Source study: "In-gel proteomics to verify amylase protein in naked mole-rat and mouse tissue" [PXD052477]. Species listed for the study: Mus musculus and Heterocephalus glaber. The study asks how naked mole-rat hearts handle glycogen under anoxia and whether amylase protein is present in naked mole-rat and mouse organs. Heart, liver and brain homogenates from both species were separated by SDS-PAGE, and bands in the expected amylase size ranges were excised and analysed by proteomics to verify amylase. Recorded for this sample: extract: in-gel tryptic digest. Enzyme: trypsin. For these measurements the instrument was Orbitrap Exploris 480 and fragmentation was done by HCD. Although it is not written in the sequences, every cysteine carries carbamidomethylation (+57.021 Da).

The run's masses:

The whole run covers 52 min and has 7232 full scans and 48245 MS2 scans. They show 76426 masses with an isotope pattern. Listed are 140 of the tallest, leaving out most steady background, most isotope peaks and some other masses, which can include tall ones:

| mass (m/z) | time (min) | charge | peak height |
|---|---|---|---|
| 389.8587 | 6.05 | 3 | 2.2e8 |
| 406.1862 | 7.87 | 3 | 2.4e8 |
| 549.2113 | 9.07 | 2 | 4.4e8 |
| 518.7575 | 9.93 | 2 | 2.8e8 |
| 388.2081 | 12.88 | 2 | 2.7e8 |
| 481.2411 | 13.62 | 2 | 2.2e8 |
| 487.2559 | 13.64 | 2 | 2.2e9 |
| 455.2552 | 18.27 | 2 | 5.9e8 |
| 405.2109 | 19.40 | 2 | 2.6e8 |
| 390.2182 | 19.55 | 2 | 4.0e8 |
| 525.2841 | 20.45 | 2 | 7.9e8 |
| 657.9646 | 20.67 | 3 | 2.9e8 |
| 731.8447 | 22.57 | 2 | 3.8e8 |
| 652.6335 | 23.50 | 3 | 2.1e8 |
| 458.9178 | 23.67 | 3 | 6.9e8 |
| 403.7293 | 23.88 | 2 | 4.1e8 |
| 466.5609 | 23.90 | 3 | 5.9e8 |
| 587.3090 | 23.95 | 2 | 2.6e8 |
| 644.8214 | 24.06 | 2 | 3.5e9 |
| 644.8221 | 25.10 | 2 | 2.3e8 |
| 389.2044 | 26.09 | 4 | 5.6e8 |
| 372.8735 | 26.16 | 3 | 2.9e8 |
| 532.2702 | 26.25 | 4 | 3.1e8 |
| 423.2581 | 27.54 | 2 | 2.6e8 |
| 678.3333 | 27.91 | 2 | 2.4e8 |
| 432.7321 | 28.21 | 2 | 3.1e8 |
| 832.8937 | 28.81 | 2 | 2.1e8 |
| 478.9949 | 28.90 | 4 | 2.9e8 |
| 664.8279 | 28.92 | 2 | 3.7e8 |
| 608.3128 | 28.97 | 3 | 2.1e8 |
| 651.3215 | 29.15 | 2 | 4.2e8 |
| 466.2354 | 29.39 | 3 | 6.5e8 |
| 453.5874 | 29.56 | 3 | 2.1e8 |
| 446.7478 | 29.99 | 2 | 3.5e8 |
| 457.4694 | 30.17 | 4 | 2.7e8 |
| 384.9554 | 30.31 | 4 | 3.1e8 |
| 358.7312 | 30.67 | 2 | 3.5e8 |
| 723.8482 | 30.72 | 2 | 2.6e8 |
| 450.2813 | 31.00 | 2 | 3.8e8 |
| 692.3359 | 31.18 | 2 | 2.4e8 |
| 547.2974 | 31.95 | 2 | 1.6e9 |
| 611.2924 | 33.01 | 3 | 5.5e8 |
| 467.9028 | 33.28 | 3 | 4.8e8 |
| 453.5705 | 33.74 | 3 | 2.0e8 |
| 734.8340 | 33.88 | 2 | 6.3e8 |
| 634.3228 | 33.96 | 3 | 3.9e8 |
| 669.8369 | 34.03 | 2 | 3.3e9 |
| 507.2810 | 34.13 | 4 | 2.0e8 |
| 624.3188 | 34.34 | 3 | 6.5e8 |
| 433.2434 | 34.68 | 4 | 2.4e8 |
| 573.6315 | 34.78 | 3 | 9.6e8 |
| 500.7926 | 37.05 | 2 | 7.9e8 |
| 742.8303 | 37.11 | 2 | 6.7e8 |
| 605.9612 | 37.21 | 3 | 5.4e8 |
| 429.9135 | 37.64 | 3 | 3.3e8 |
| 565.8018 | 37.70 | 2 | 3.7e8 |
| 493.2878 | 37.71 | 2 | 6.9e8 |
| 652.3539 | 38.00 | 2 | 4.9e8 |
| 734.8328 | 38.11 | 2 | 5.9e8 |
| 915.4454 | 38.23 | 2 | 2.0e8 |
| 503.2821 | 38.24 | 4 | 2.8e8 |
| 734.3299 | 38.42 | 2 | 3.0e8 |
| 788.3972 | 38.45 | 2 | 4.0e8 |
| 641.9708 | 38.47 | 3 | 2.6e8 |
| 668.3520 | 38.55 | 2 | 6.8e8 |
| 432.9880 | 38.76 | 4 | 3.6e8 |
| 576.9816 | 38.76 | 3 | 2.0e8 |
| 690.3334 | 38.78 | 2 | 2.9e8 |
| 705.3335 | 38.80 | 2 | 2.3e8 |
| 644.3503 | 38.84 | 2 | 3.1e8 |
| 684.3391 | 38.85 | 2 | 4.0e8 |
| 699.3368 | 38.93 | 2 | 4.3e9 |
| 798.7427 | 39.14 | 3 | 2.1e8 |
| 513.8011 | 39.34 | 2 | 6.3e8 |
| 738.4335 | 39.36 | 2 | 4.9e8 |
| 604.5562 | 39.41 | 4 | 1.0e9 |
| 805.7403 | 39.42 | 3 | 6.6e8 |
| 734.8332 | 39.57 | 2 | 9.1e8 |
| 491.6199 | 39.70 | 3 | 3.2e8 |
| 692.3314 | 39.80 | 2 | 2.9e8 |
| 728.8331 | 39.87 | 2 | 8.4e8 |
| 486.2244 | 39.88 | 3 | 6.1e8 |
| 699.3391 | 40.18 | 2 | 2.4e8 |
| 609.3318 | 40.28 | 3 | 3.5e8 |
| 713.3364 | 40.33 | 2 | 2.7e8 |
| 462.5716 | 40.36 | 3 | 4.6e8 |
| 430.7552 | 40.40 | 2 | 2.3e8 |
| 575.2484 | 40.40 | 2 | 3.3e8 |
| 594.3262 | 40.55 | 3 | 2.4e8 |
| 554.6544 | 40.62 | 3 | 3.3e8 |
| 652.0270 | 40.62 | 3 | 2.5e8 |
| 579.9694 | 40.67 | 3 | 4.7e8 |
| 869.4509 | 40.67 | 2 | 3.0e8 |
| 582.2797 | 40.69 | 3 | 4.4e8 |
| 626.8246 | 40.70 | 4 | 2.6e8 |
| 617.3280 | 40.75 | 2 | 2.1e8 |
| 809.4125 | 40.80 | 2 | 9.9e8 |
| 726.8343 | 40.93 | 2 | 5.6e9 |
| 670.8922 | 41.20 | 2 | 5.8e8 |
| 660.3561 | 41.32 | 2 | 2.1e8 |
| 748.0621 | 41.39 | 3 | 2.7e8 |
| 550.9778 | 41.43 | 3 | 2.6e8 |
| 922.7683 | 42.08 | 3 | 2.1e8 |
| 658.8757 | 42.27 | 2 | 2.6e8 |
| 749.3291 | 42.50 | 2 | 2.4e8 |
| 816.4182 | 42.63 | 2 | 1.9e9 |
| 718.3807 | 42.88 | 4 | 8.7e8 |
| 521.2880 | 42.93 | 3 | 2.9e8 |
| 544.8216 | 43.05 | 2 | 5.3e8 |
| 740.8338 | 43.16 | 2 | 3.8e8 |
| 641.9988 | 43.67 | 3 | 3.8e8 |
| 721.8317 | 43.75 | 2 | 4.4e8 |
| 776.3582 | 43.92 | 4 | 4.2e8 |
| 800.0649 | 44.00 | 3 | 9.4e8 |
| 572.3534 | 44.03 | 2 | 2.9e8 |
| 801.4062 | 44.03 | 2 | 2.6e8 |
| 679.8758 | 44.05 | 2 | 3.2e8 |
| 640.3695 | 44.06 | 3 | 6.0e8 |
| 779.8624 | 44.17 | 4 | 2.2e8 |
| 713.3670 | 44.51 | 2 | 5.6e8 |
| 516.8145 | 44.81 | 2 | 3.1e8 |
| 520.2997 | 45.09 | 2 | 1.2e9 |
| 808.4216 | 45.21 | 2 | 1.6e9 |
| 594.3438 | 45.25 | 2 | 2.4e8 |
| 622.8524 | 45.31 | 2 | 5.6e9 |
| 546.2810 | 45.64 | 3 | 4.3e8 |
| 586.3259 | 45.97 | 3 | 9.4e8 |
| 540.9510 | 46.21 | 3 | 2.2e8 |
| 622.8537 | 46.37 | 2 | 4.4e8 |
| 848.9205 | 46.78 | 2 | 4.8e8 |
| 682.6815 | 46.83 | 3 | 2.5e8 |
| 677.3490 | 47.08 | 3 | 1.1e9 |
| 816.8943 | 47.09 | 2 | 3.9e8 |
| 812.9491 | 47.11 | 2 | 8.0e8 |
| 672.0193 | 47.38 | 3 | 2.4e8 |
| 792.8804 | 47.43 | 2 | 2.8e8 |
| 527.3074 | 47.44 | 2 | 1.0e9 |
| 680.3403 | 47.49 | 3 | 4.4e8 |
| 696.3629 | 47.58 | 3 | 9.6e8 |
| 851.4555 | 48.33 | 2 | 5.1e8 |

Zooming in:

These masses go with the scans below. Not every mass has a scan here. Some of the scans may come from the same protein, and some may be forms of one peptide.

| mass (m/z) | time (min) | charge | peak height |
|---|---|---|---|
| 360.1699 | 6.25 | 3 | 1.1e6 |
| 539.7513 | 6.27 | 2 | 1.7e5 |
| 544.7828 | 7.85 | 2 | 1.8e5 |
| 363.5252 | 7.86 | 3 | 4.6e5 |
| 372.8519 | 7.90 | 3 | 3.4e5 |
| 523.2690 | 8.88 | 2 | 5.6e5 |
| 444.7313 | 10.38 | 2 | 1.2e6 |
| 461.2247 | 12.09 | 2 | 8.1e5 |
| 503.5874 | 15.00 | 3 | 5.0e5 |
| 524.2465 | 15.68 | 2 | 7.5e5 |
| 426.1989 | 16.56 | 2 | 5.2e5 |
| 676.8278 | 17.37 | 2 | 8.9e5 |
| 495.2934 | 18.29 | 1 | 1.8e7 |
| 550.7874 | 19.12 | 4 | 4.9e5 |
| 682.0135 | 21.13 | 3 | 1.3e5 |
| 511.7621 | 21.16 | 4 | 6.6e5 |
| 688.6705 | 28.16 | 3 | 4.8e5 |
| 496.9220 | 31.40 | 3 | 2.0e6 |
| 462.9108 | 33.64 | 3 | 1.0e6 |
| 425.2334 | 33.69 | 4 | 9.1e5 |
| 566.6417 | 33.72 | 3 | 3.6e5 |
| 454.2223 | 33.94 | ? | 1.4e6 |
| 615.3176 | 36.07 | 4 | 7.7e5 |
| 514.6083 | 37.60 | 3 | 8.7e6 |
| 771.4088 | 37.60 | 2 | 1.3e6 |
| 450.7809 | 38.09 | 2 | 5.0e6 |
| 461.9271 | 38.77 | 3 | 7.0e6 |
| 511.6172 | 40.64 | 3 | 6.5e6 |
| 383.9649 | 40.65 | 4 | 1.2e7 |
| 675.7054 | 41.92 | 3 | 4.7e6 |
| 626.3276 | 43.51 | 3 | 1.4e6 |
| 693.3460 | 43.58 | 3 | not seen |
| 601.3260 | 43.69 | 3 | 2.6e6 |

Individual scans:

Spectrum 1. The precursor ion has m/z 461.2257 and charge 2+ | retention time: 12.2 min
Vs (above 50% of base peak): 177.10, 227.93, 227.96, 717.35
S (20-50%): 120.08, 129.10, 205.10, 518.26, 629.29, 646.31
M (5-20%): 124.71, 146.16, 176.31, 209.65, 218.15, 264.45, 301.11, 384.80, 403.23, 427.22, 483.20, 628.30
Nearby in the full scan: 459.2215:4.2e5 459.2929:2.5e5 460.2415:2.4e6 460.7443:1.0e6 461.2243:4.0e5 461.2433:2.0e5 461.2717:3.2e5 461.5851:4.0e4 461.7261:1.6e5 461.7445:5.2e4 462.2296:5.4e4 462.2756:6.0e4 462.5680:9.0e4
Peptide: GFAQDGQAK, probability 0.99
From: C2 calcium-dependent domain-containing protein 4C (C2cd4c, A0AAX6RWB3, Heterocephalus glaber)
Fragment ions: 218.15 (y2); 403.23 (y4); 518.26 (y5); 646.31 (y6); 717.35 (y7); 205.10 (b2); 129.10 (y1-H2O); 628.30 (y6-H2O); 629.29 (y6-NH3); 177.10 (a2); 120.08 (immonium F)

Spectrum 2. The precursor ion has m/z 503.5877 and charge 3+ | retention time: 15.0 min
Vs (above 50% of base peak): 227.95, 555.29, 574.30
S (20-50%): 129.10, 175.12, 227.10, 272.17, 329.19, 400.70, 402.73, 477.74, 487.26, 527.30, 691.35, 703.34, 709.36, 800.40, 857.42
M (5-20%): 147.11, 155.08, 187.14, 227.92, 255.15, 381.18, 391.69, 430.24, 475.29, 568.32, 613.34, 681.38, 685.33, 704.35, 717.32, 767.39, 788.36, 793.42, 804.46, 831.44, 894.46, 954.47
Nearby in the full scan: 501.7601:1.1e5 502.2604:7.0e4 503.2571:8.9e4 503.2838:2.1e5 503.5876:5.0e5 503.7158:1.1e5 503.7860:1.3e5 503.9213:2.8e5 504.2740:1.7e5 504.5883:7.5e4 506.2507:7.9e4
Peptide: RATPEPGPESGSAPR, probability 0.99
From: C2 calcium-dependent domain-containing protein 4C (C2cd4c, A0AAX6RWB3, Heterocephalus glaber)
Fragment ions: 175.12 (y1); 272.17 (y2); 430.24 (y4); 487.26 (y5); 574.30 (y6); 703.34 (y7); 800.40 (y8); 400.70 (y8++); 857.42 (y9); 954.47 (y10); 477.74 (y10++); 329.19 (b3); 555.29 (b5); 709.36 (b7); 255.15 (y2-NH3); 685.33 (y7-H2O); 391.69 (y8-H2O++); 691.35 (b7-H2O); 527.30 (a5); 155.08 (int PG); 227.10 (int PE); 381.18 (int PEPG)

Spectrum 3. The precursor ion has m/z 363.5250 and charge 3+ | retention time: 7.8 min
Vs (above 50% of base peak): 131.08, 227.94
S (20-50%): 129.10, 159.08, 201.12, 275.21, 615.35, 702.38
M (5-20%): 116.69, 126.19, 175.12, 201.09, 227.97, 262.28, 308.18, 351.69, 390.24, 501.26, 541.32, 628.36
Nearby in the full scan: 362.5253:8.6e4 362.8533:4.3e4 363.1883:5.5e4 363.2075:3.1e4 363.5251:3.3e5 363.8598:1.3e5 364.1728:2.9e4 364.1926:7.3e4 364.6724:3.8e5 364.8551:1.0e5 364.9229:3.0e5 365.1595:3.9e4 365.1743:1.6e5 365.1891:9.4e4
Peptide: SAEVSPQDKK, probability 0.99
From: A-kinase anchor protein 5 (Akap5, G5BD01, Heterocephalus glaber)
Fragment ions: 275.21 (y2); 390.24 (y3); 615.35 (y5); 308.18 (y5++); 702.38 (y6); 351.69 (y6++); 501.26 (y9++); 159.08 (b2); 129.10 (y1-H2O); 131.08 (a2); 201.09 (int AE)

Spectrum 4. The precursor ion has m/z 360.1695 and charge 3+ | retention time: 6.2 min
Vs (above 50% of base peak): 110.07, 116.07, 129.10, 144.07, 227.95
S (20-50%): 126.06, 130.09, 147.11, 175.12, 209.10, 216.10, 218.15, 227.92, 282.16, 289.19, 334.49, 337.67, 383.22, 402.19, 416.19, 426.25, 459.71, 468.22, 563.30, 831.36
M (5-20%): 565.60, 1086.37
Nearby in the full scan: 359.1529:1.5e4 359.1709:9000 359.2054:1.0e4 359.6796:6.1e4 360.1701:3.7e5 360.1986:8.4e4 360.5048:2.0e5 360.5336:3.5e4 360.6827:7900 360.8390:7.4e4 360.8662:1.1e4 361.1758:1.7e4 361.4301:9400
Peptide: (ac)-TNEEHHAAK, probability 0.99
From: ATP-dependent 6-phosphofructokinase (GW7_07004, G5BWB9, Heterocephalus glaber)
Fragment ions: 147.11 (y1); 218.15 (y2); 289.19 (y3); 563.30 (y5); 282.16 (y5++); 468.22 (y8++); 144.07 (b1); 129.10 (y1-H2O); 130.09 (y1-NH3); 337.67 (y6-H2O++); 402.19 (y7-H2O++); 459.71 (y8-NH3++); 116.07 (a1); 209.10 (int HA); 110.07 (immonium H)

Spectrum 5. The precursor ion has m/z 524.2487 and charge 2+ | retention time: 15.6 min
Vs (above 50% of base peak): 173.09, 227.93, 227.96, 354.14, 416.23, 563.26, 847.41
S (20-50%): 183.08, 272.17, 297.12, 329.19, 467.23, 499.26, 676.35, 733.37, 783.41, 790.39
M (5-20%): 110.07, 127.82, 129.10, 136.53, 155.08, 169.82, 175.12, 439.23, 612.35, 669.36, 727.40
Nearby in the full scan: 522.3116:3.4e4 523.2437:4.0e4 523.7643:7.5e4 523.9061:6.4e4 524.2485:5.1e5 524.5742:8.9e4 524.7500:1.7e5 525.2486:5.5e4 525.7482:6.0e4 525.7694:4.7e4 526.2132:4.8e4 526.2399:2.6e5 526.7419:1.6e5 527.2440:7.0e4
Peptide: EAGGGLM(ox)SPGR, probability 0.99
From: C2 calcium-dependent domain-containing protein 4C (C2cd4c, A0AAX6RWB3, Heterocephalus glaber)
Fragment ions: 175.12 (y1); 329.19 (y3); 416.23 (y4); 563.26 (y5); 676.35 (y6); 733.37 (y7); 790.39 (y8); 847.41 (y9); 499.26 (y5-CH4SO); 612.35 (y6-CH4SO); 783.41 (y9-CH4SO); 183.08 (b2-H2O); 297.12 (b4-H2O); 354.14 (b5-H2O); 467.23 (b6-H2O); 173.09 (a2); 155.08 (int PG)

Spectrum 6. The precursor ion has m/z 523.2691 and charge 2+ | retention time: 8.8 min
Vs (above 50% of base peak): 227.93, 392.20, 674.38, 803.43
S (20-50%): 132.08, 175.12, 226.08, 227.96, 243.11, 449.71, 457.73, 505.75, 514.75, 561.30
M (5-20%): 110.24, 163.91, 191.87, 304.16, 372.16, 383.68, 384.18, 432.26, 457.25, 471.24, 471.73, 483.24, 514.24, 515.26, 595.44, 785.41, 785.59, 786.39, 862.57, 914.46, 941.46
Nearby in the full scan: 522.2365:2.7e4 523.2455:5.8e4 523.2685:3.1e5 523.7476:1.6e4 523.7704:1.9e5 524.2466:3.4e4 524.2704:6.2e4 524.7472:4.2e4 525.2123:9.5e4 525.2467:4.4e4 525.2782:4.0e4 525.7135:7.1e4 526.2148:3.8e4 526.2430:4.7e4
Peptide: NQELEKER, probability 0.99
From: STAM-binding protein (STAMBP, A0A0P6K7S6, Heterocephalus glaber)
Fragment ions: 175.12 (y1); 304.16 (y2); 432.26 (y3); 561.30 (y4); 674.38 (y5); 803.43 (y6); 243.11 (b2); 372.16 (b3); 785.41 (y6-H2O); 786.39 (y6-NH3); 914.46 (y7-NH3); 457.25 (y7-H2O++); 457.73 (y7-NH3++); 226.08 (b2-NH3)

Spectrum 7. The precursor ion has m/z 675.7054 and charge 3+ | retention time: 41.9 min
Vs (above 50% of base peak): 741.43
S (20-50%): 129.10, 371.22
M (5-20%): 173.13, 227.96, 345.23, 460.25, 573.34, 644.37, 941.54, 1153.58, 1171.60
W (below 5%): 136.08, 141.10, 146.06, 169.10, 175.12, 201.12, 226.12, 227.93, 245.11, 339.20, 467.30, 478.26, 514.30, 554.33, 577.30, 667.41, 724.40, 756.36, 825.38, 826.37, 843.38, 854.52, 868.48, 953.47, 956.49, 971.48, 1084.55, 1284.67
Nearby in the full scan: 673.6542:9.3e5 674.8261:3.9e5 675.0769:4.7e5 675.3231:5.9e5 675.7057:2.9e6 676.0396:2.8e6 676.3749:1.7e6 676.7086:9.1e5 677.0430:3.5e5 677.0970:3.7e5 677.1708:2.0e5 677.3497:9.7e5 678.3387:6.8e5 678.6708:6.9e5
Peptide: SLKPGALSNSESIPAIDGLR, probability 0.99
From: STAM-binding protein (STAMBP, A0A0P6K7S6, Heterocephalus glaber)
Fragment ions: 175.12 (y1); 345.23 (y3); 460.25 (y4); 573.34 (y5); 644.37 (y6); 741.43 (y7); 371.22 (y7++); 854.52 (y8); 941.54 (y9); 201.12 (b2); 554.33 (b6); 667.41 (b7); 868.48 (b9); 478.26 (b10++); 1171.60 (b12); 1284.67 (b13); 724.40 (y7-NH3); 1153.58 (b12-H2O); 577.30 (b12-H2O++); 173.13 (a2); 141.10 (int PA-CO); 169.10 (int PA); 226.12 (int PGA); 339.20 (int PGAL)

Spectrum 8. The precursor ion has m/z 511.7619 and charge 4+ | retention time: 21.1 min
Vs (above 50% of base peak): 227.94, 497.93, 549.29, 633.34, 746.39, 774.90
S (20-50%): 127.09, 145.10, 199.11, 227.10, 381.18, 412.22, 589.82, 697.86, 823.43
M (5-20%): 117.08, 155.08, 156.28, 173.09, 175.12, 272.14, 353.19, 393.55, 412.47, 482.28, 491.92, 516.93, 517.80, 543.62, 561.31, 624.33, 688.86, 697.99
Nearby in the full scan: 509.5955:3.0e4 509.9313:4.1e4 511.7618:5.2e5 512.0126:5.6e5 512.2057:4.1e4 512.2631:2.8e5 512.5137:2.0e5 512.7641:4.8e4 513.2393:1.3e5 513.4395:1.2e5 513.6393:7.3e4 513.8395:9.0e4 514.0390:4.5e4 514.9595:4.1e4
Peptide: ATPEPGPESGSAPRGEHIVR, probability 0.99
From: C2 calcium-dependent domain-containing protein 4C (C2cd4c, A0AAX6RWB3, Heterocephalus glaber)
Fragment ions: 175.12 (y1); 482.28 (y8++); 517.80 (y9++); 561.31 (y10++); 589.82 (y11++); 393.55 (y11+++); 633.34 (y12++); 697.86 (y13++); 746.39 (y14++); 497.93 (y14+++); 774.90 (y15++); 516.93 (y15+++); 823.43 (y16++); 549.29 (y16+++); 173.09 (b2); 624.33 (y12-H2O++); 688.86 (y13-H2O++); 155.08 (b2-H2O); 381.18 (b4-H2O); 145.10 (a2); 199.11 (int TP); 227.10 (int PE)

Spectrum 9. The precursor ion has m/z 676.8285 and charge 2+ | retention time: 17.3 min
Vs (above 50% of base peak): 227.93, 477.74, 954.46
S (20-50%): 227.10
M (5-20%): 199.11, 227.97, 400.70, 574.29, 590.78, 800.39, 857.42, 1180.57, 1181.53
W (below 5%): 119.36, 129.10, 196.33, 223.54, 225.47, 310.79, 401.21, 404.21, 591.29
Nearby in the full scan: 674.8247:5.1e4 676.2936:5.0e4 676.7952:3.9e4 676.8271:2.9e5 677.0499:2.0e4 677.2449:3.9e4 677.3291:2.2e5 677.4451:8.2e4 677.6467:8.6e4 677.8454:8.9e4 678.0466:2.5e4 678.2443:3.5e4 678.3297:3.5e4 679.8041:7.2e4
Relative to scan 2, this peptide measures about 156.10 Da lighter. Shared peaks include scan 2's y6, y8, y8++, y9, y10 and y10++.
Peptide: ATPEPGPESGSAPR, probability 0.90
From: C2 calcium-dependent domain-containing protein 4C (C2cd4c, A0AAX6RWB3, Heterocephalus glaber)
Fragment ions: 574.29 (y6); 800.39 (y8); 400.70 (y8++); 857.42 (y9); 954.46 (y10); 477.74 (y10++); 1180.57 (y12); 590.78 (y12++); 199.11 (int TP); 227.10 (int PE)

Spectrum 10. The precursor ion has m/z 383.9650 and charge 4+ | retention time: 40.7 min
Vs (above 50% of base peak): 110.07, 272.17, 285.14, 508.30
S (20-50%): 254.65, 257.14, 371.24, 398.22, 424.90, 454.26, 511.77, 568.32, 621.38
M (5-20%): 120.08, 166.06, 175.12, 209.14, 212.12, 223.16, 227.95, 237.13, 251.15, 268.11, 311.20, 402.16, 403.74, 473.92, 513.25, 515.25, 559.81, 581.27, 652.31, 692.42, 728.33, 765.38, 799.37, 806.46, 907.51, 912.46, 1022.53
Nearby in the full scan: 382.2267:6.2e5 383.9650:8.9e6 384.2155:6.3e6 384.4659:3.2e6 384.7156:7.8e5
Peptide: IFHIDTNALHVPR, probability 0.99
From: Actin-like protein 6B (Actl6b, Q99MR0, Mus musculus)
Fragment ions: 175.12 (y1); 272.17 (y2); 371.24 (y3); 508.30 (y4); 254.65 (y4++); 621.38 (y5); 311.20 (y5++); 692.42 (y6); 806.46 (y7); 403.74 (y7++); 907.51 (y8); 454.26 (y8++); 1022.53 (y9); 511.77 (y9++); 568.32 (y10++); 424.90 (y11+++); 473.92 (y12+++); 398.22 (b3); 912.46 (b8); 559.81 (y10-NH3++); 209.14 (int HV-CO); 223.16 (int HI-CO); 237.13 (int HV); 251.15 (int HI); 257.14 (int FH-CO); 285.14 (int FH); 402.16 (int DTNA); 513.25 (int FHID); 110.07 (immonium H); 120.08 (immonium F)

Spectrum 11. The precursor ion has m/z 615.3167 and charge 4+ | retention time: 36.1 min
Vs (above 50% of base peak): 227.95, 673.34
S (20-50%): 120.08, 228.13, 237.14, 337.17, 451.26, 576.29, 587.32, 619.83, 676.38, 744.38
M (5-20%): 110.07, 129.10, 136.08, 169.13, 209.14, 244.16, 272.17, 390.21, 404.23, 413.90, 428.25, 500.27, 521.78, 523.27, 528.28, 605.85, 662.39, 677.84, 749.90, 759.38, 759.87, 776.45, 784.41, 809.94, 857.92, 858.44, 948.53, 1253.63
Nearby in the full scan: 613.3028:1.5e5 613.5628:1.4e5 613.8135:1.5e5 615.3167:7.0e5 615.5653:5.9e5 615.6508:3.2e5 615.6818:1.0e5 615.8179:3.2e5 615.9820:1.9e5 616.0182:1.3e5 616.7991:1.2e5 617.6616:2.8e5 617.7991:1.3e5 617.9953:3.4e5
Peptide: HVKSEPNLHPVLM(ox)SEAPWNTR, probability 0.90
From: Actin-like protein 6B (Actl6b, Q99MR0, Mus musculus)
Fragment ions: 390.21 (y3); 576.29 (y4); 673.34 (y5); 337.17 (y5++); 744.38 (y6); 237.14 (b2); 521.78 (b9++); 619.83 (b11++); 676.38 (b12++); 451.26 (b12+++); 749.90 (b13++); 500.27 (b13+++); 857.92 (b15++); 784.41 (b14-H2O++); 209.14 (a2); 228.13 (int NL); 110.07 (immonium H)

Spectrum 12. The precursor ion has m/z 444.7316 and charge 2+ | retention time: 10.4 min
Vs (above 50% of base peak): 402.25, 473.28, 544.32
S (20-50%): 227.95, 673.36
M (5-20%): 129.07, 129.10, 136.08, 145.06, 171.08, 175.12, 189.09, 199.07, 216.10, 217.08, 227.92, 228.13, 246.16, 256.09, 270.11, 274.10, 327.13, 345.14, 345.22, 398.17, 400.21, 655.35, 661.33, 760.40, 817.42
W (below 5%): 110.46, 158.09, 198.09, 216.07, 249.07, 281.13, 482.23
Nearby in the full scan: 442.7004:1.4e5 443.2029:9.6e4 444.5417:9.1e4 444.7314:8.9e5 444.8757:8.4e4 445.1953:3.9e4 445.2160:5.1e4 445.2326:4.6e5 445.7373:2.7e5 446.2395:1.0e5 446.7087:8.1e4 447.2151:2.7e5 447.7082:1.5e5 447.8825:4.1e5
Peptide: AGSEAAGVAR, probability 0.99
From: A-kinase anchor protein 5 (Akap5, G5BD01, Heterocephalus glaber)
Fragment ions: 175.12 (y1); 246.16 (y2); 345.22 (y3); 402.25 (y4); 473.28 (y5); 544.32 (y6); 673.36 (y7); 760.40 (y8); 817.42 (y9); 129.07 (b2); 216.10 (b3); 345.14 (b4); 158.09 (y1-NH3); 655.35 (y7-H2O); 400.21 (y9-H2O++); 198.09 (b3-H2O); 327.13 (b4-H2O); 398.17 (b5-H2O); 145.06 (int GS); 189.09 (int SE-CO); 199.07 (int SE-H2O); 217.08 (int SE); 228.13 (int AGV); 256.09 (int GSE-H2O); 274.10 (int GSE)

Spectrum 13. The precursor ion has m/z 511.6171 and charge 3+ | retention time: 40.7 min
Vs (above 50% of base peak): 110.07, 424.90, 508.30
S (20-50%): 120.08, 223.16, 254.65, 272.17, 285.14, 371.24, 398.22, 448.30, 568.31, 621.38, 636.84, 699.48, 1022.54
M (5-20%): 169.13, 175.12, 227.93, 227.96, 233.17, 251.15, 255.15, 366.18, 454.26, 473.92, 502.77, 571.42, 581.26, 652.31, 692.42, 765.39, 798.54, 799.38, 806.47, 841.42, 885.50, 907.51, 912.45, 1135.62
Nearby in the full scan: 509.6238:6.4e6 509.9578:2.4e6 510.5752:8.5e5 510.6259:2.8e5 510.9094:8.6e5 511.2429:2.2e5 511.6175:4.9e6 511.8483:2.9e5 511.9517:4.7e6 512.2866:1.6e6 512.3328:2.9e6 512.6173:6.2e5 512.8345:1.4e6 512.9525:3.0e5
The same neutral mass as scan 10, at another charge and at about the same time. Shared peaks include that scan's y6, y7, y8, y8++, y9, y10++, y11+++ and y12+++.
Peptide: IFHIDTNALHVPR, probability 0.99
From: Actin-like protein 6B (Actl6b, Q99MR0, Mus musculus)
Fragment ions: 175.12 (y1); 272.17 (y2); 371.24 (y3); 508.30 (y4); 254.65 (y4++); 621.38 (y5); 692.42 (y6); 806.47 (y7); 907.51 (y8); 454.26 (y8++); 1022.54 (y9); 1135.62 (y10); 568.31 (y10++); 636.84 (y11++); 424.90 (y11+++); 473.92 (y12+++); 398.22 (b3); 841.42 (b7); 912.45 (b8); 233.17 (a2); 223.16 (int HI-CO); 251.15 (int HI); 285.14 (int FH); 366.18 (int HID); 110.07 (immonium H); 120.08 (immonium F)

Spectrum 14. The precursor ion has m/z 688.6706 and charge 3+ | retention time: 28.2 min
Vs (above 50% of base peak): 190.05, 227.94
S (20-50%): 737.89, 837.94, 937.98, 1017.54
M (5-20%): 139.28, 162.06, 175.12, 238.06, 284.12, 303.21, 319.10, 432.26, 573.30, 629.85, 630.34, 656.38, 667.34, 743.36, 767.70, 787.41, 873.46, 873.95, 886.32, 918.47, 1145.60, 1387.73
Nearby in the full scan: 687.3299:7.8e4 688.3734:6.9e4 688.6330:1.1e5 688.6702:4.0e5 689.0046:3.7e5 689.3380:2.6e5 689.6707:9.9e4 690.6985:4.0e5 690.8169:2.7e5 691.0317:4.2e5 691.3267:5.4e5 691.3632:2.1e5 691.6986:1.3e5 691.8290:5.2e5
Peptide: (ac)-M(ox)EATVSEIQVENKDEKR, probability 0.99
From: A-kinase anchor protein 5 (Akap5, G5BD01, Heterocephalus glaber)
Fragment ions: 175.12 (y1); 303.21 (y2); 432.26 (y3); 918.47 (y7); 1017.54 (y8); 1145.60 (y9); 573.30 (y9++); 629.85 (y10++); 1387.73 (y11); 737.89 (y12++); 787.41 (y13++); 837.94 (y14++); 873.46 (y15++); 937.98 (y16++); 190.05 (b1); 319.10 (b2); 162.06 (a1); 667.34 (parent-CH4SO+++); 630.34 (y10++ M+1)

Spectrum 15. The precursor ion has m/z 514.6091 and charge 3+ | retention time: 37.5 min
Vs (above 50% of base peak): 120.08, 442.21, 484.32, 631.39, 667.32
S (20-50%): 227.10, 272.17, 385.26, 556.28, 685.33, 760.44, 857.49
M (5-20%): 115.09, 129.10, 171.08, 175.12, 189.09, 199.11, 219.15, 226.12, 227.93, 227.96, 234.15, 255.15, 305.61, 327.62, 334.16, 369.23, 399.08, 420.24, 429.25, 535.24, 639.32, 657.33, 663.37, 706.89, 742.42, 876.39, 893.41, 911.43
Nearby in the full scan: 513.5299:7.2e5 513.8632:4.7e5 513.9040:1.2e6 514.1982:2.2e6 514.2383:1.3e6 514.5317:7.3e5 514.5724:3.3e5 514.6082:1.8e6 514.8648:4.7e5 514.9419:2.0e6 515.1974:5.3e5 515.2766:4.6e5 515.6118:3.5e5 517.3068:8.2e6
Peptide: ESSRPQPEFVLPR, probability 0.99
From: Caytaxin (GW7_07332, G5BBD4, Heterocephalus glaber)
Fragment ions: 175.12 (y1); 272.17 (y2); 385.26 (y3); 484.32 (y4); 631.39 (y5); 760.44 (y6); 857.49 (y7); 429.25 (y7++); 663.37 (y11++); 706.89 (y12++); 685.33 (b6); 911.43 (b8); 255.15 (y2-NH3); 742.42 (y6-H2O); 420.24 (y7-H2O++); 442.21 (b4-H2O); 667.32 (b6-H2O); 334.16 (b6-H2O++); 893.41 (b8-H2O); 189.09 (a2); 657.33 (a6); 199.11 (int PE-CO); 226.12 (int PQ); 227.10 (int PE); 120.08 (immonium F)

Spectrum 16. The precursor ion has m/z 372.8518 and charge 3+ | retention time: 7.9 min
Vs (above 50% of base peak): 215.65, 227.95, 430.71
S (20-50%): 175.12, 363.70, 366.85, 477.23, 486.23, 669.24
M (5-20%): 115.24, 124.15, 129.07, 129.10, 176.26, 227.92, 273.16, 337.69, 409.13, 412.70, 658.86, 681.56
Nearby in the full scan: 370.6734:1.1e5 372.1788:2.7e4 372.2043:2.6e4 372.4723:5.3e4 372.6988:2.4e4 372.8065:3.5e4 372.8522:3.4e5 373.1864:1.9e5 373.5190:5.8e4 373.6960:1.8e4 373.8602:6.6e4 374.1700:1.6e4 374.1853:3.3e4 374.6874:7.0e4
Peptide: QQGEEDVRR, probability 0.99
From: CUGBP Elav-like family member 6 (Celf6, Q7TN33, Mus musculus)
Fragment ions: 175.12 (y1); 215.65 (y3++); 273.16 (y4++); 337.69 (y5++); 430.71 (y7++); 486.23 (y8-NH3++); 669.24 (b6-H2O); 366.85 (parent-H2O+++)

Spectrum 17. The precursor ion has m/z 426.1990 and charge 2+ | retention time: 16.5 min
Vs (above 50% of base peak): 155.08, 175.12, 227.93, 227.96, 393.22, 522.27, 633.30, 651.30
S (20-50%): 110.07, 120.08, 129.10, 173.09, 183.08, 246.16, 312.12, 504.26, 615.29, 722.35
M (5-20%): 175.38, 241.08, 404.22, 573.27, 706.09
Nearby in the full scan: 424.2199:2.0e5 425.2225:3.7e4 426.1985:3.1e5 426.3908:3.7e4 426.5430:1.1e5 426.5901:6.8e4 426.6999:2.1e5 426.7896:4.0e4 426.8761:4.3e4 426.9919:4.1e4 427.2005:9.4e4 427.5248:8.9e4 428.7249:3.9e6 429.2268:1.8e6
Peptide: EAEEFAR, probability 0.99
From: STAM-binding protein (STAMBP, A0A0P6K7S6, Heterocephalus glaber)
Fragment ions: 175.12 (y1); 246.16 (y2); 393.22 (y3); 522.27 (y4); 651.30 (y5); 722.35 (y6); 504.26 (y4-H2O); 633.30 (y5-H2O); 183.08 (b2-H2O); 312.12 (b3-H2O); 173.09 (a2); 120.08 (immonium F)

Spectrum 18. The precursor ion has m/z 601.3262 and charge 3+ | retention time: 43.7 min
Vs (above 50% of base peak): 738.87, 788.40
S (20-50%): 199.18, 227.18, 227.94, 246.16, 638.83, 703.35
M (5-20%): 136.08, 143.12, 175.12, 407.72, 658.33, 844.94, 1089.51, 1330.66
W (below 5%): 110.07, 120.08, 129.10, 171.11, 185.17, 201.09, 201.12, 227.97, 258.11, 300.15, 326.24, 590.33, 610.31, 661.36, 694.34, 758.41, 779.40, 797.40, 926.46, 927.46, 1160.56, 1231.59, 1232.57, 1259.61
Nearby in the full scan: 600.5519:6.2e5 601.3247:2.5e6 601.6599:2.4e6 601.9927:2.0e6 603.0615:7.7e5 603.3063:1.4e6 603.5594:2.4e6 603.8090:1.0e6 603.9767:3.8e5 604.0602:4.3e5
Peptide: LLVAEGLYERPWEAR, probability 0.99
From: C2 calcium-dependent domain-containing protein 4C (C2cd4c, A0AAX6RWB3, Heterocephalus glaber)
Fragment ions: 175.12 (y1); 246.16 (y2); 658.33 (y5); 407.72 (y6++); 610.31 (y9++); 638.83 (y10++); 703.35 (y11++); 738.87 (y12++); 788.40 (y13++); 844.94 (y14++); 227.18 (b2); 326.24 (b3); 797.40 (y6-NH3); 926.46 (y7-NH3); 1089.51 (y8-NH3); 1259.61 (y10-NH3); 694.34 (y11-H2O++); 779.40 (y13-H2O++); 199.18 (a2); 143.12 (int VA-CO); 171.11 (int VA); 201.09 (int AE); 258.11 (int AEG); 300.15 (int VAE); 136.08 (immonium Y)

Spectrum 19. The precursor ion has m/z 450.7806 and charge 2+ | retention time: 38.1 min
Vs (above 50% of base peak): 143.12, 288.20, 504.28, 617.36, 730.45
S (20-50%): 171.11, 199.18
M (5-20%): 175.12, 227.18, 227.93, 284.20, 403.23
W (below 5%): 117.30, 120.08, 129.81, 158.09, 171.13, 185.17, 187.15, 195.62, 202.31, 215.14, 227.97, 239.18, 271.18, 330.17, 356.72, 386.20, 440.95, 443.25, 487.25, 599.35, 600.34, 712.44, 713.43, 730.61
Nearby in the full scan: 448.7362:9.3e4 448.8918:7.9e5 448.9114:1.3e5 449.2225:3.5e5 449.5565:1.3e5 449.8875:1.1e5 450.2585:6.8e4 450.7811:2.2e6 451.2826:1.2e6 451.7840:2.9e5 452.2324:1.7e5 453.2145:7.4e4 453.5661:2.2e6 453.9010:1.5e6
Peptide: AVIITDLR, probability 0.99
From: STAM-binding protein (STAMBP, A0A0P6K7S6, Heterocephalus glaber)
Fragment ions: 175.12 (y1); 288.20 (y2); 403.23 (y3); 504.28 (y4); 617.36 (y5); 730.45 (y6); 171.11 (b2); 284.20 (b3); 158.09 (y1-NH3); 271.18 (y2-NH3); 386.20 (y3-NH3); 487.25 (y4-NH3); 599.35 (y5-H2O); 600.34 (y5-NH3); 712.44 (y6-H2O); 356.72 (y6-H2O++); 143.12 (a2); 187.15 (int IT-CO); 199.18 (int II-CO); 215.14 (int IT); 227.18 (int II); 330.17 (int ITD); 443.25 (int IITD)

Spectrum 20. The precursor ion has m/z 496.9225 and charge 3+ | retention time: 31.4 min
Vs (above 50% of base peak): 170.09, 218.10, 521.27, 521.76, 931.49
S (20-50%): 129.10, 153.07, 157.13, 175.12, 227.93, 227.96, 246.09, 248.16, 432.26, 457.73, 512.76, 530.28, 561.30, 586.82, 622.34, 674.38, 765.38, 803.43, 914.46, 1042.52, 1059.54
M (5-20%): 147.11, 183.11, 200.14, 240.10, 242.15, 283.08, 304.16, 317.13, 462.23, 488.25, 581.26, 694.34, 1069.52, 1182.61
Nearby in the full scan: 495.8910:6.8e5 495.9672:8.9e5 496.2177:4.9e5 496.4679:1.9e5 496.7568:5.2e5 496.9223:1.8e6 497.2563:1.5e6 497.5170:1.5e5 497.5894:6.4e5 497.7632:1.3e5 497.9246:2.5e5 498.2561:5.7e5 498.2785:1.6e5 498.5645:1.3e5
Peptide: NMAIQQELEKER, probability 0.99
From: STAM-binding protein (STAMBP, A0A0P6K7S6, Heterocephalus glaber)
Fragment ions: 175.12 (y1); 304.16 (y2); 432.26 (y3); 561.30 (y4); 674.38 (y5); 803.43 (y6); 931.49 (y7); 1059.54 (y8); 530.28 (y8++); 586.82 (y9++); 622.34 (y10++); 246.09 (b2); 317.13 (b3); 914.46 (y7-NH3); 457.73 (y7-NH3++); 1042.52 (y8-NH3); 521.27 (y8-H2O++); 521.76 (y8-NH3++); 218.10 (a2); 242.15 (int IQ)

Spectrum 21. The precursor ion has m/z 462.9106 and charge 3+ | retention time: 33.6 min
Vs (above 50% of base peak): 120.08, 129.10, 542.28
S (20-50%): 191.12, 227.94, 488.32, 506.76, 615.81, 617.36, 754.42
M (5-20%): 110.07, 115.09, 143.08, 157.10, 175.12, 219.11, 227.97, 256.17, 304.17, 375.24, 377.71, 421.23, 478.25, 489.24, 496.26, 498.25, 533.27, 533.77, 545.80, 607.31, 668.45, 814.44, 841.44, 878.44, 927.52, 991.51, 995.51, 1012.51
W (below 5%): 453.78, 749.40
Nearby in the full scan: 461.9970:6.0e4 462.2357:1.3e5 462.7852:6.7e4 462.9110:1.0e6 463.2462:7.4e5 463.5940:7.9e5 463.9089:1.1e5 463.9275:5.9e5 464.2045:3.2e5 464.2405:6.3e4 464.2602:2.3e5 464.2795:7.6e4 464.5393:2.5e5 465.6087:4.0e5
Peptide: GVFAGNSHELSIR, probability 0.99
From: Protoporphyrinogen oxidase (PPOX, A0A0P6J3R7, Heterocephalus glaber)
Fragment ions: 175.12 (y1); 375.24 (y3); 488.32 (y4); 617.36 (y5); 754.42 (y6); 377.71 (y6++); 841.44 (y7); 421.23 (y7++); 478.25 (y8++); 1012.51 (y9); 506.76 (y9++); 542.28 (y10++); 615.81 (y11++); 157.10 (b2); 304.17 (b3); 498.25 (y9-NH3++); 533.27 (y10-H2O++); 533.77 (y10-NH3++); 607.31 (y11-NH3++); 129.10 (a2); 191.12 (int FA-CO); 219.11 (int FA); 110.07 (immonium H); 120.08 (immonium F)

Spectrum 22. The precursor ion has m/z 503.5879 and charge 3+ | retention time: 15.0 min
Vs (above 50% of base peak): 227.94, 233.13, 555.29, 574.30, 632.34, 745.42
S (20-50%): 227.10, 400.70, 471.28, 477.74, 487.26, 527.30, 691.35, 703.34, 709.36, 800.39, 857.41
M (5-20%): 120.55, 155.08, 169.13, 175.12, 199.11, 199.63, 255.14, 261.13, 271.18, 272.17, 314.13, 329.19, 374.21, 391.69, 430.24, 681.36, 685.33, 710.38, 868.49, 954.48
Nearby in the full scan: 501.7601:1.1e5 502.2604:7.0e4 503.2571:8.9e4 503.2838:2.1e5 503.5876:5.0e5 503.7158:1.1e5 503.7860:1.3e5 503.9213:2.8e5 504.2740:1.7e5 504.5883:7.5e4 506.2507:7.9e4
The same precursor as scan 2 and at about the same time. Recurring here: scan 2's y5, y6, y7, y8, y8++, y9, y10 and y10++.
Peptide: RATPEPGPESGSAPR, probability 0.99
From: C2 calcium-dependent domain-containing protein 4C (C2cd4c, A0AAX6RWB3, Heterocephalus glaber)
Fragment ions: 175.12 (y1); 272.17 (y2); 430.24 (y4); 487.26 (y5); 574.30 (y6); 703.34 (y7); 800.39 (y8); 400.70 (y8++); 857.41 (y9); 954.48 (y10); 477.74 (y10++); 329.19 (b3); 555.29 (b5); 709.36 (b7); 255.14 (y2-NH3); 685.33 (y7-H2O); 391.69 (y8-H2O++); 691.35 (b7-H2O); 527.30 (a5); 155.08 (int PG); 199.11 (int TP); 227.10 (int PE); 314.13 (int PES)

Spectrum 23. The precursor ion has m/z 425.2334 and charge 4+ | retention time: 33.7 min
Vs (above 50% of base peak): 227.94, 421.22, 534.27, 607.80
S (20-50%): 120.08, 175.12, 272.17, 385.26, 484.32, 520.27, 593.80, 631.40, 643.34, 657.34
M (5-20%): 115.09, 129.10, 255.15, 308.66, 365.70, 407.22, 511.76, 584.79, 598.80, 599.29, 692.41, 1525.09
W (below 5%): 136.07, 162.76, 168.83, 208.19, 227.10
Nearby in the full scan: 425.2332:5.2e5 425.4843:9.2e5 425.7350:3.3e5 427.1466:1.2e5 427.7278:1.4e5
Compared with scan 15, this peptide measures about 156.10 Da heavier. Recurring here: scan 15's y1, y2, y3, y4 and y5.
Peptide: RESSRPQPEFVLPR, probability 0.99
From: Caytaxin (GW7_07332, G5BBD4, Heterocephalus glaber)
Fragment ions: 175.12 (y1); 272.17 (y2); 385.26 (y3); 484.32 (y4); 631.40 (y5); 308.66 (b5++); 421.22 (b7++); 534.27 (b9++); 607.80 (b10++); 657.34 (b11++); 255.15 (y2-NH3); 599.29 (b5-NH3); 598.80 (b10-H2O++); 227.10 (int PE); 120.08 (immonium F)

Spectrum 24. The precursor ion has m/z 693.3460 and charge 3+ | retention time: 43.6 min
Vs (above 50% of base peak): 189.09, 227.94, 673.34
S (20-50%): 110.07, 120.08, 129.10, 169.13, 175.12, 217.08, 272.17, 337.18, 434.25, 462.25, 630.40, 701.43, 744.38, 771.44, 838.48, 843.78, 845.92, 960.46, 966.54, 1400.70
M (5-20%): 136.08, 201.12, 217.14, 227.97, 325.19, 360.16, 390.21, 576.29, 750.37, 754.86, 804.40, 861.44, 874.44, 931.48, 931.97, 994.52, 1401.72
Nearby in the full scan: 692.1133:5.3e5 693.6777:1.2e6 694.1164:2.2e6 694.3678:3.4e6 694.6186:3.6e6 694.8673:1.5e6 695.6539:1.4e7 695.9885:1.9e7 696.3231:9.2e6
Against scan 11, the neutral mass is about 380.22 Da lighter. Shared peaks include scan 11's y3, y4, y5, y5++ and y6.
Peptide: SEPNLHPVLMSEAPWNTR, probability 0.99
From: Actin-like protein 6B (Actl6b, Q99MR0, Mus musculus)
Fragment ions: 175.12 (y1); 390.21 (y3); 576.29 (y4); 673.34 (y5); 337.18 (y5++); 744.38 (y6); 960.46 (y8); 1400.70 (y12); 931.48 (y16++); 217.08 (b2); 874.44 (b8); 189.09 (a2); 325.19 (int PNL); 462.25 (int PNLH); 110.07 (immonium H); 931.97 (y16++ M+1)
Likely also present: LMDLLDRHVEDGNVTVQHAALSALR (4+, m/z 694.12): 360.16 (b3); 630.40 (y6); 701.43 (y7); 966.54 (y9); 994.52 (b8)

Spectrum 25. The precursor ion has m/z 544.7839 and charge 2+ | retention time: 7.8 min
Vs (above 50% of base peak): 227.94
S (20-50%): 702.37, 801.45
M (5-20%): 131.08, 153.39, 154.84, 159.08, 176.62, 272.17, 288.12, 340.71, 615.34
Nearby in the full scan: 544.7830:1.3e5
The same neutral mass as scan 3, in a different charge state and at about the same time. Shared peaks include that scan's b2, y5 and y6.
Peptide: SAEVSPQDKK, probability 0.90
From: A-kinase anchor protein 5 (Akap5, G5BD01, Heterocephalus glaber)
Fragment ions: 615.34 (y5); 702.37 (y6); 801.45 (y7); 159.08 (b2); 288.12 (b3); 131.08 (a2)

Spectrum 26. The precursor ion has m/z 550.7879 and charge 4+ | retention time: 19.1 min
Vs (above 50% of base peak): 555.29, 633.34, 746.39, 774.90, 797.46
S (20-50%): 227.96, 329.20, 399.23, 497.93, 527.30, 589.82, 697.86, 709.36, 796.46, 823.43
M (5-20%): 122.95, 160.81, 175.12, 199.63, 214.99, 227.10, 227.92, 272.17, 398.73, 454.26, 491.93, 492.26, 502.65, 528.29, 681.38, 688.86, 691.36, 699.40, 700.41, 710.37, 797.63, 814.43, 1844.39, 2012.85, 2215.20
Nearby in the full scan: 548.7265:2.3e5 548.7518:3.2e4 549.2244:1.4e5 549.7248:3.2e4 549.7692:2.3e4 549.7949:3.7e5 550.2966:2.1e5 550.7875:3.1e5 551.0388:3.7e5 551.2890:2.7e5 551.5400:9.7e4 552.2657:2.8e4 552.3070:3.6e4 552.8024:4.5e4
Against scan 8, this peptide measures about 156.10 Da heavier. Recurring here: scan 8's y1, y11++, y12++, y13++, y14++, y14+++, y15++ and y16++. Moved by the same mass: scan 8's b2 to 329.20 (b3 here).
Peptide: RATPEPGPESGSAPRGEHIVR, probability 0.90
From: C2 calcium-dependent domain-containing protein 4C (C2cd4c, A0AAX6RWB3, Heterocephalus glaber)
Fragment ions: 175.12 (y1); 589.82 (y11++); 633.34 (y12++); 697.86 (y13++); 746.39 (y14++); 497.93 (y14+++); 774.90 (y15++); 823.43 (y16++); 329.20 (b3); 555.29 (b5); 709.36 (b7); 688.86 (y13-H2O++); 814.43 (y16-H2O++); 691.36 (b7-H2O); 527.30 (a5); 227.10 (int PE)

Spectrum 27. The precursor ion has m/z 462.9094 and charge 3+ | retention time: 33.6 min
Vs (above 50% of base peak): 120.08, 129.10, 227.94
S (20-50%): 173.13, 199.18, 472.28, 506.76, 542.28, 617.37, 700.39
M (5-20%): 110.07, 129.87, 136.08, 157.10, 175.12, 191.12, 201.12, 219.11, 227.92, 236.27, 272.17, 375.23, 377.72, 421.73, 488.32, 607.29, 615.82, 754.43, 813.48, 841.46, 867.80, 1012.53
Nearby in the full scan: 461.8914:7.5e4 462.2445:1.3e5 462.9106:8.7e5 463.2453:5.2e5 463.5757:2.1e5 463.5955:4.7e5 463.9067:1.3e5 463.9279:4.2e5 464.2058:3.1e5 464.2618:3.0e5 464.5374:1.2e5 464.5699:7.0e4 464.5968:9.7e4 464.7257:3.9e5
The same precursor as scan 21 and at about the same time. The peaks in common include that scan's y5, y6, y6++, y7, y9, y9++, y10++ and y11++.
Peptide: GVFAGNSHELSIR, probability 0.99
From: Protoporphyrinogen oxidase (PPOX, A0A0P6J3R7, Heterocephalus glaber)
Fragment ions: 175.12 (y1); 375.23 (y3); 488.32 (y4); 617.37 (y5); 754.43 (y6); 377.72 (y6++); 841.46 (y7); 1012.53 (y9); 506.76 (y9++); 542.28 (y10++); 615.82 (y11++); 157.10 (b2); 607.29 (y11-NH3++); 129.10 (a2); 191.12 (int FA-CO); 219.11 (int FA); 110.07 (immonium H); 120.08 (immonium F)

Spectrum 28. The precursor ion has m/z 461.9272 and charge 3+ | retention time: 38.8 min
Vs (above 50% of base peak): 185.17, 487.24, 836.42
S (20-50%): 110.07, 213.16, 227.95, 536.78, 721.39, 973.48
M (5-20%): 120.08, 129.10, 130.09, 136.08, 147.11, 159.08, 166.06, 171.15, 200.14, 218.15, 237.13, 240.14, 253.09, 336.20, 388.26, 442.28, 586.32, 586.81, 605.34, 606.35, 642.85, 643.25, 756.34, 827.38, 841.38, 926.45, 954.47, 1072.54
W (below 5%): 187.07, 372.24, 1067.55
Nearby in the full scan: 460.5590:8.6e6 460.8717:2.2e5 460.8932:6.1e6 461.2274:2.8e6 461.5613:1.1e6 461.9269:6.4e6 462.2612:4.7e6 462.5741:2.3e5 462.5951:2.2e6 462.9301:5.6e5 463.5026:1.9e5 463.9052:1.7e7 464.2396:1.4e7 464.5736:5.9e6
Peptide: VLVVHDGFEGLAK, probability 0.99
From: ATP-dependent 6-phosphofructokinase (GW7_07004, G5BWB9, Heterocephalus glaber)
Fragment ions: 147.11 (y1); 218.15 (y2); 388.26 (y4); 721.39 (y7); 836.42 (y8); 973.48 (y9); 487.24 (y9++); 1072.54 (y10); 536.78 (y10++); 642.85 (y12++); 213.16 (b2); 129.10 (y1-H2O); 130.09 (y1-NH3); 200.14 (y2-H2O); 185.17 (a2); 159.08 (int EG-CO); 187.07 (int EG); 237.13 (int VH); 253.09 (int HD); 336.20 (int VVH); 110.07 (immonium H); 120.08 (immonium F)

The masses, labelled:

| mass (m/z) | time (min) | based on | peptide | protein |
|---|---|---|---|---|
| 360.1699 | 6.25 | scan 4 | (ac)-TNEEHHAAK | ATP-dependent 6-phosphofructokinase (G5BWB9) |
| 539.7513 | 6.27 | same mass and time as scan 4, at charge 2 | (ac)-TNEEHHAAK | ATP-dependent 6-phosphofructokinase (G5BWB9) |
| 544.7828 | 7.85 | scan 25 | SAEVSPQDKK | Akap5 |
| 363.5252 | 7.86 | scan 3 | SAEVSPQDKK | Akap5 |
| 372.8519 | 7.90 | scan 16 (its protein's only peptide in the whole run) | QQGEEDVRR | Celf6 (rests on one peptide) |
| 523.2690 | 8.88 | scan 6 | NQELEKER | STAMBP |
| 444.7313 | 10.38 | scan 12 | AGSEAAGVAR | Akap5 |
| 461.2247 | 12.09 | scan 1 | GFAQDGQAK | C2cd4c |
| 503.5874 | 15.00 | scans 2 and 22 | RATPEPGPESGSAPR | C2cd4c |
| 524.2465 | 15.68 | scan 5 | EAGGGLM(ox)SPGR | C2cd4c |
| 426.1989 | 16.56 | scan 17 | EAEEFAR | STAMBP |
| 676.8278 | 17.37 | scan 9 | ATPEPGPESGSAPR | C2cd4c |
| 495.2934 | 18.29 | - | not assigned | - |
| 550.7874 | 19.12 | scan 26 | RATPEPGPESGSAPRGEHIVR | C2cd4c |
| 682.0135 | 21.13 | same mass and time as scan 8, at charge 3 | ATPEPGPESGSAPRGEHIVR | C2cd4c |
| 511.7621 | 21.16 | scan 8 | ATPEPGPESGSAPRGEHIVR | C2cd4c |
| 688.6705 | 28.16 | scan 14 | (ac)-M(ox)EATVSEIQVENKDEKR | Akap5 |
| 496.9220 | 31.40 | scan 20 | NMAIQQELEKER | STAMBP |
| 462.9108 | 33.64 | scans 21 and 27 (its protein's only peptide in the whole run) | GVFAGNSHELSIR | PPOX (rests on one peptide) |
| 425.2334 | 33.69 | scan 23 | RESSRPQPEFVLPR | Caytaxin (G5BBD4) |
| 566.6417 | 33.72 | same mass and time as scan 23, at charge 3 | RESSRPQPEFVLPR | Caytaxin (G5BBD4) |
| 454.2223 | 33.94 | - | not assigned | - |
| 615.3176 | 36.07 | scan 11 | HVKSEPNLHPVLM(ox)SEAPWNTR | Actl6b |
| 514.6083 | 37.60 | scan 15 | ESSRPQPEFVLPR | Caytaxin (G5BBD4) |
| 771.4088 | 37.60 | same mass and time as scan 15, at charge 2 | ESSRPQPEFVLPR | Caytaxin (G5BBD4) |
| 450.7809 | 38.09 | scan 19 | AVIITDLR | STAMBP |
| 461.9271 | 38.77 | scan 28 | VLVVHDGFEGLAK | ATP-dependent 6-phosphofructokinase (G5BWB9) |
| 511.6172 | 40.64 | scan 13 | IFHIDTNALHVPR | Actl6b |
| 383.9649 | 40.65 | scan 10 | IFHIDTNALHVPR | Actl6b |
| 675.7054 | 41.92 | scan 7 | SLKPGALSNSESIPAIDGLR | STAMBP |
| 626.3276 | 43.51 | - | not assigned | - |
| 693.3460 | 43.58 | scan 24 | SEPNLHPVLMSEAPWNTR | Actl6b |
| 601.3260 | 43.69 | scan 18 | LLVAEGLYERPWEAR | C2cd4c |

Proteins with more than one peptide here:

- Scans 1, 2, 5, 8, 9, 18, 22 and 26: 7 peptides of C2 calcium-dependent domain-containing protein 4C (C2cd4c, A0AAX6RWB3, Heterocephalus glaber). These scans cover residues 190-200, 232-240, 274-294 and 318-332 of its 413 residues.
- Scans 3, 12, 14 and 25: 3 peptides of A-kinase anchor protein 5 (Akap5, G5BD01, Heterocephalus glaber). These scans cover residues 1-27 and 51-60 of its 431 residues.
- Scans 4 and 28: 2 peptides of ATP-dependent 6-phosphofructokinase (GW7_07004, G5BWB9, Heterocephalus glaber). These scans cover residues 58-66 and 489-501 of its 836 residues.
- Scans 6, 7, 17, 19 and 20: 5 peptides of STAM-binding protein (STAMBP, A0A0P6K7S6, Heterocephalus glaber). These scans cover residues 128-146, 171-178, 236-255 and 417-424 of its 424 residues.
- Scans 10, 11, 13 and 24: 3 peptides of Actin-like protein 6B (Actl6b, Q99MR0, Mus musculus). These scans cover residues 64-76 and 107-127 of its 426 residues.
- Scans 15 and 23: 2 peptides of Caytaxin (GW7_07332, G5BBD4, Heterocephalus glaber). These scans cover residues 671-684 of its 710 residues.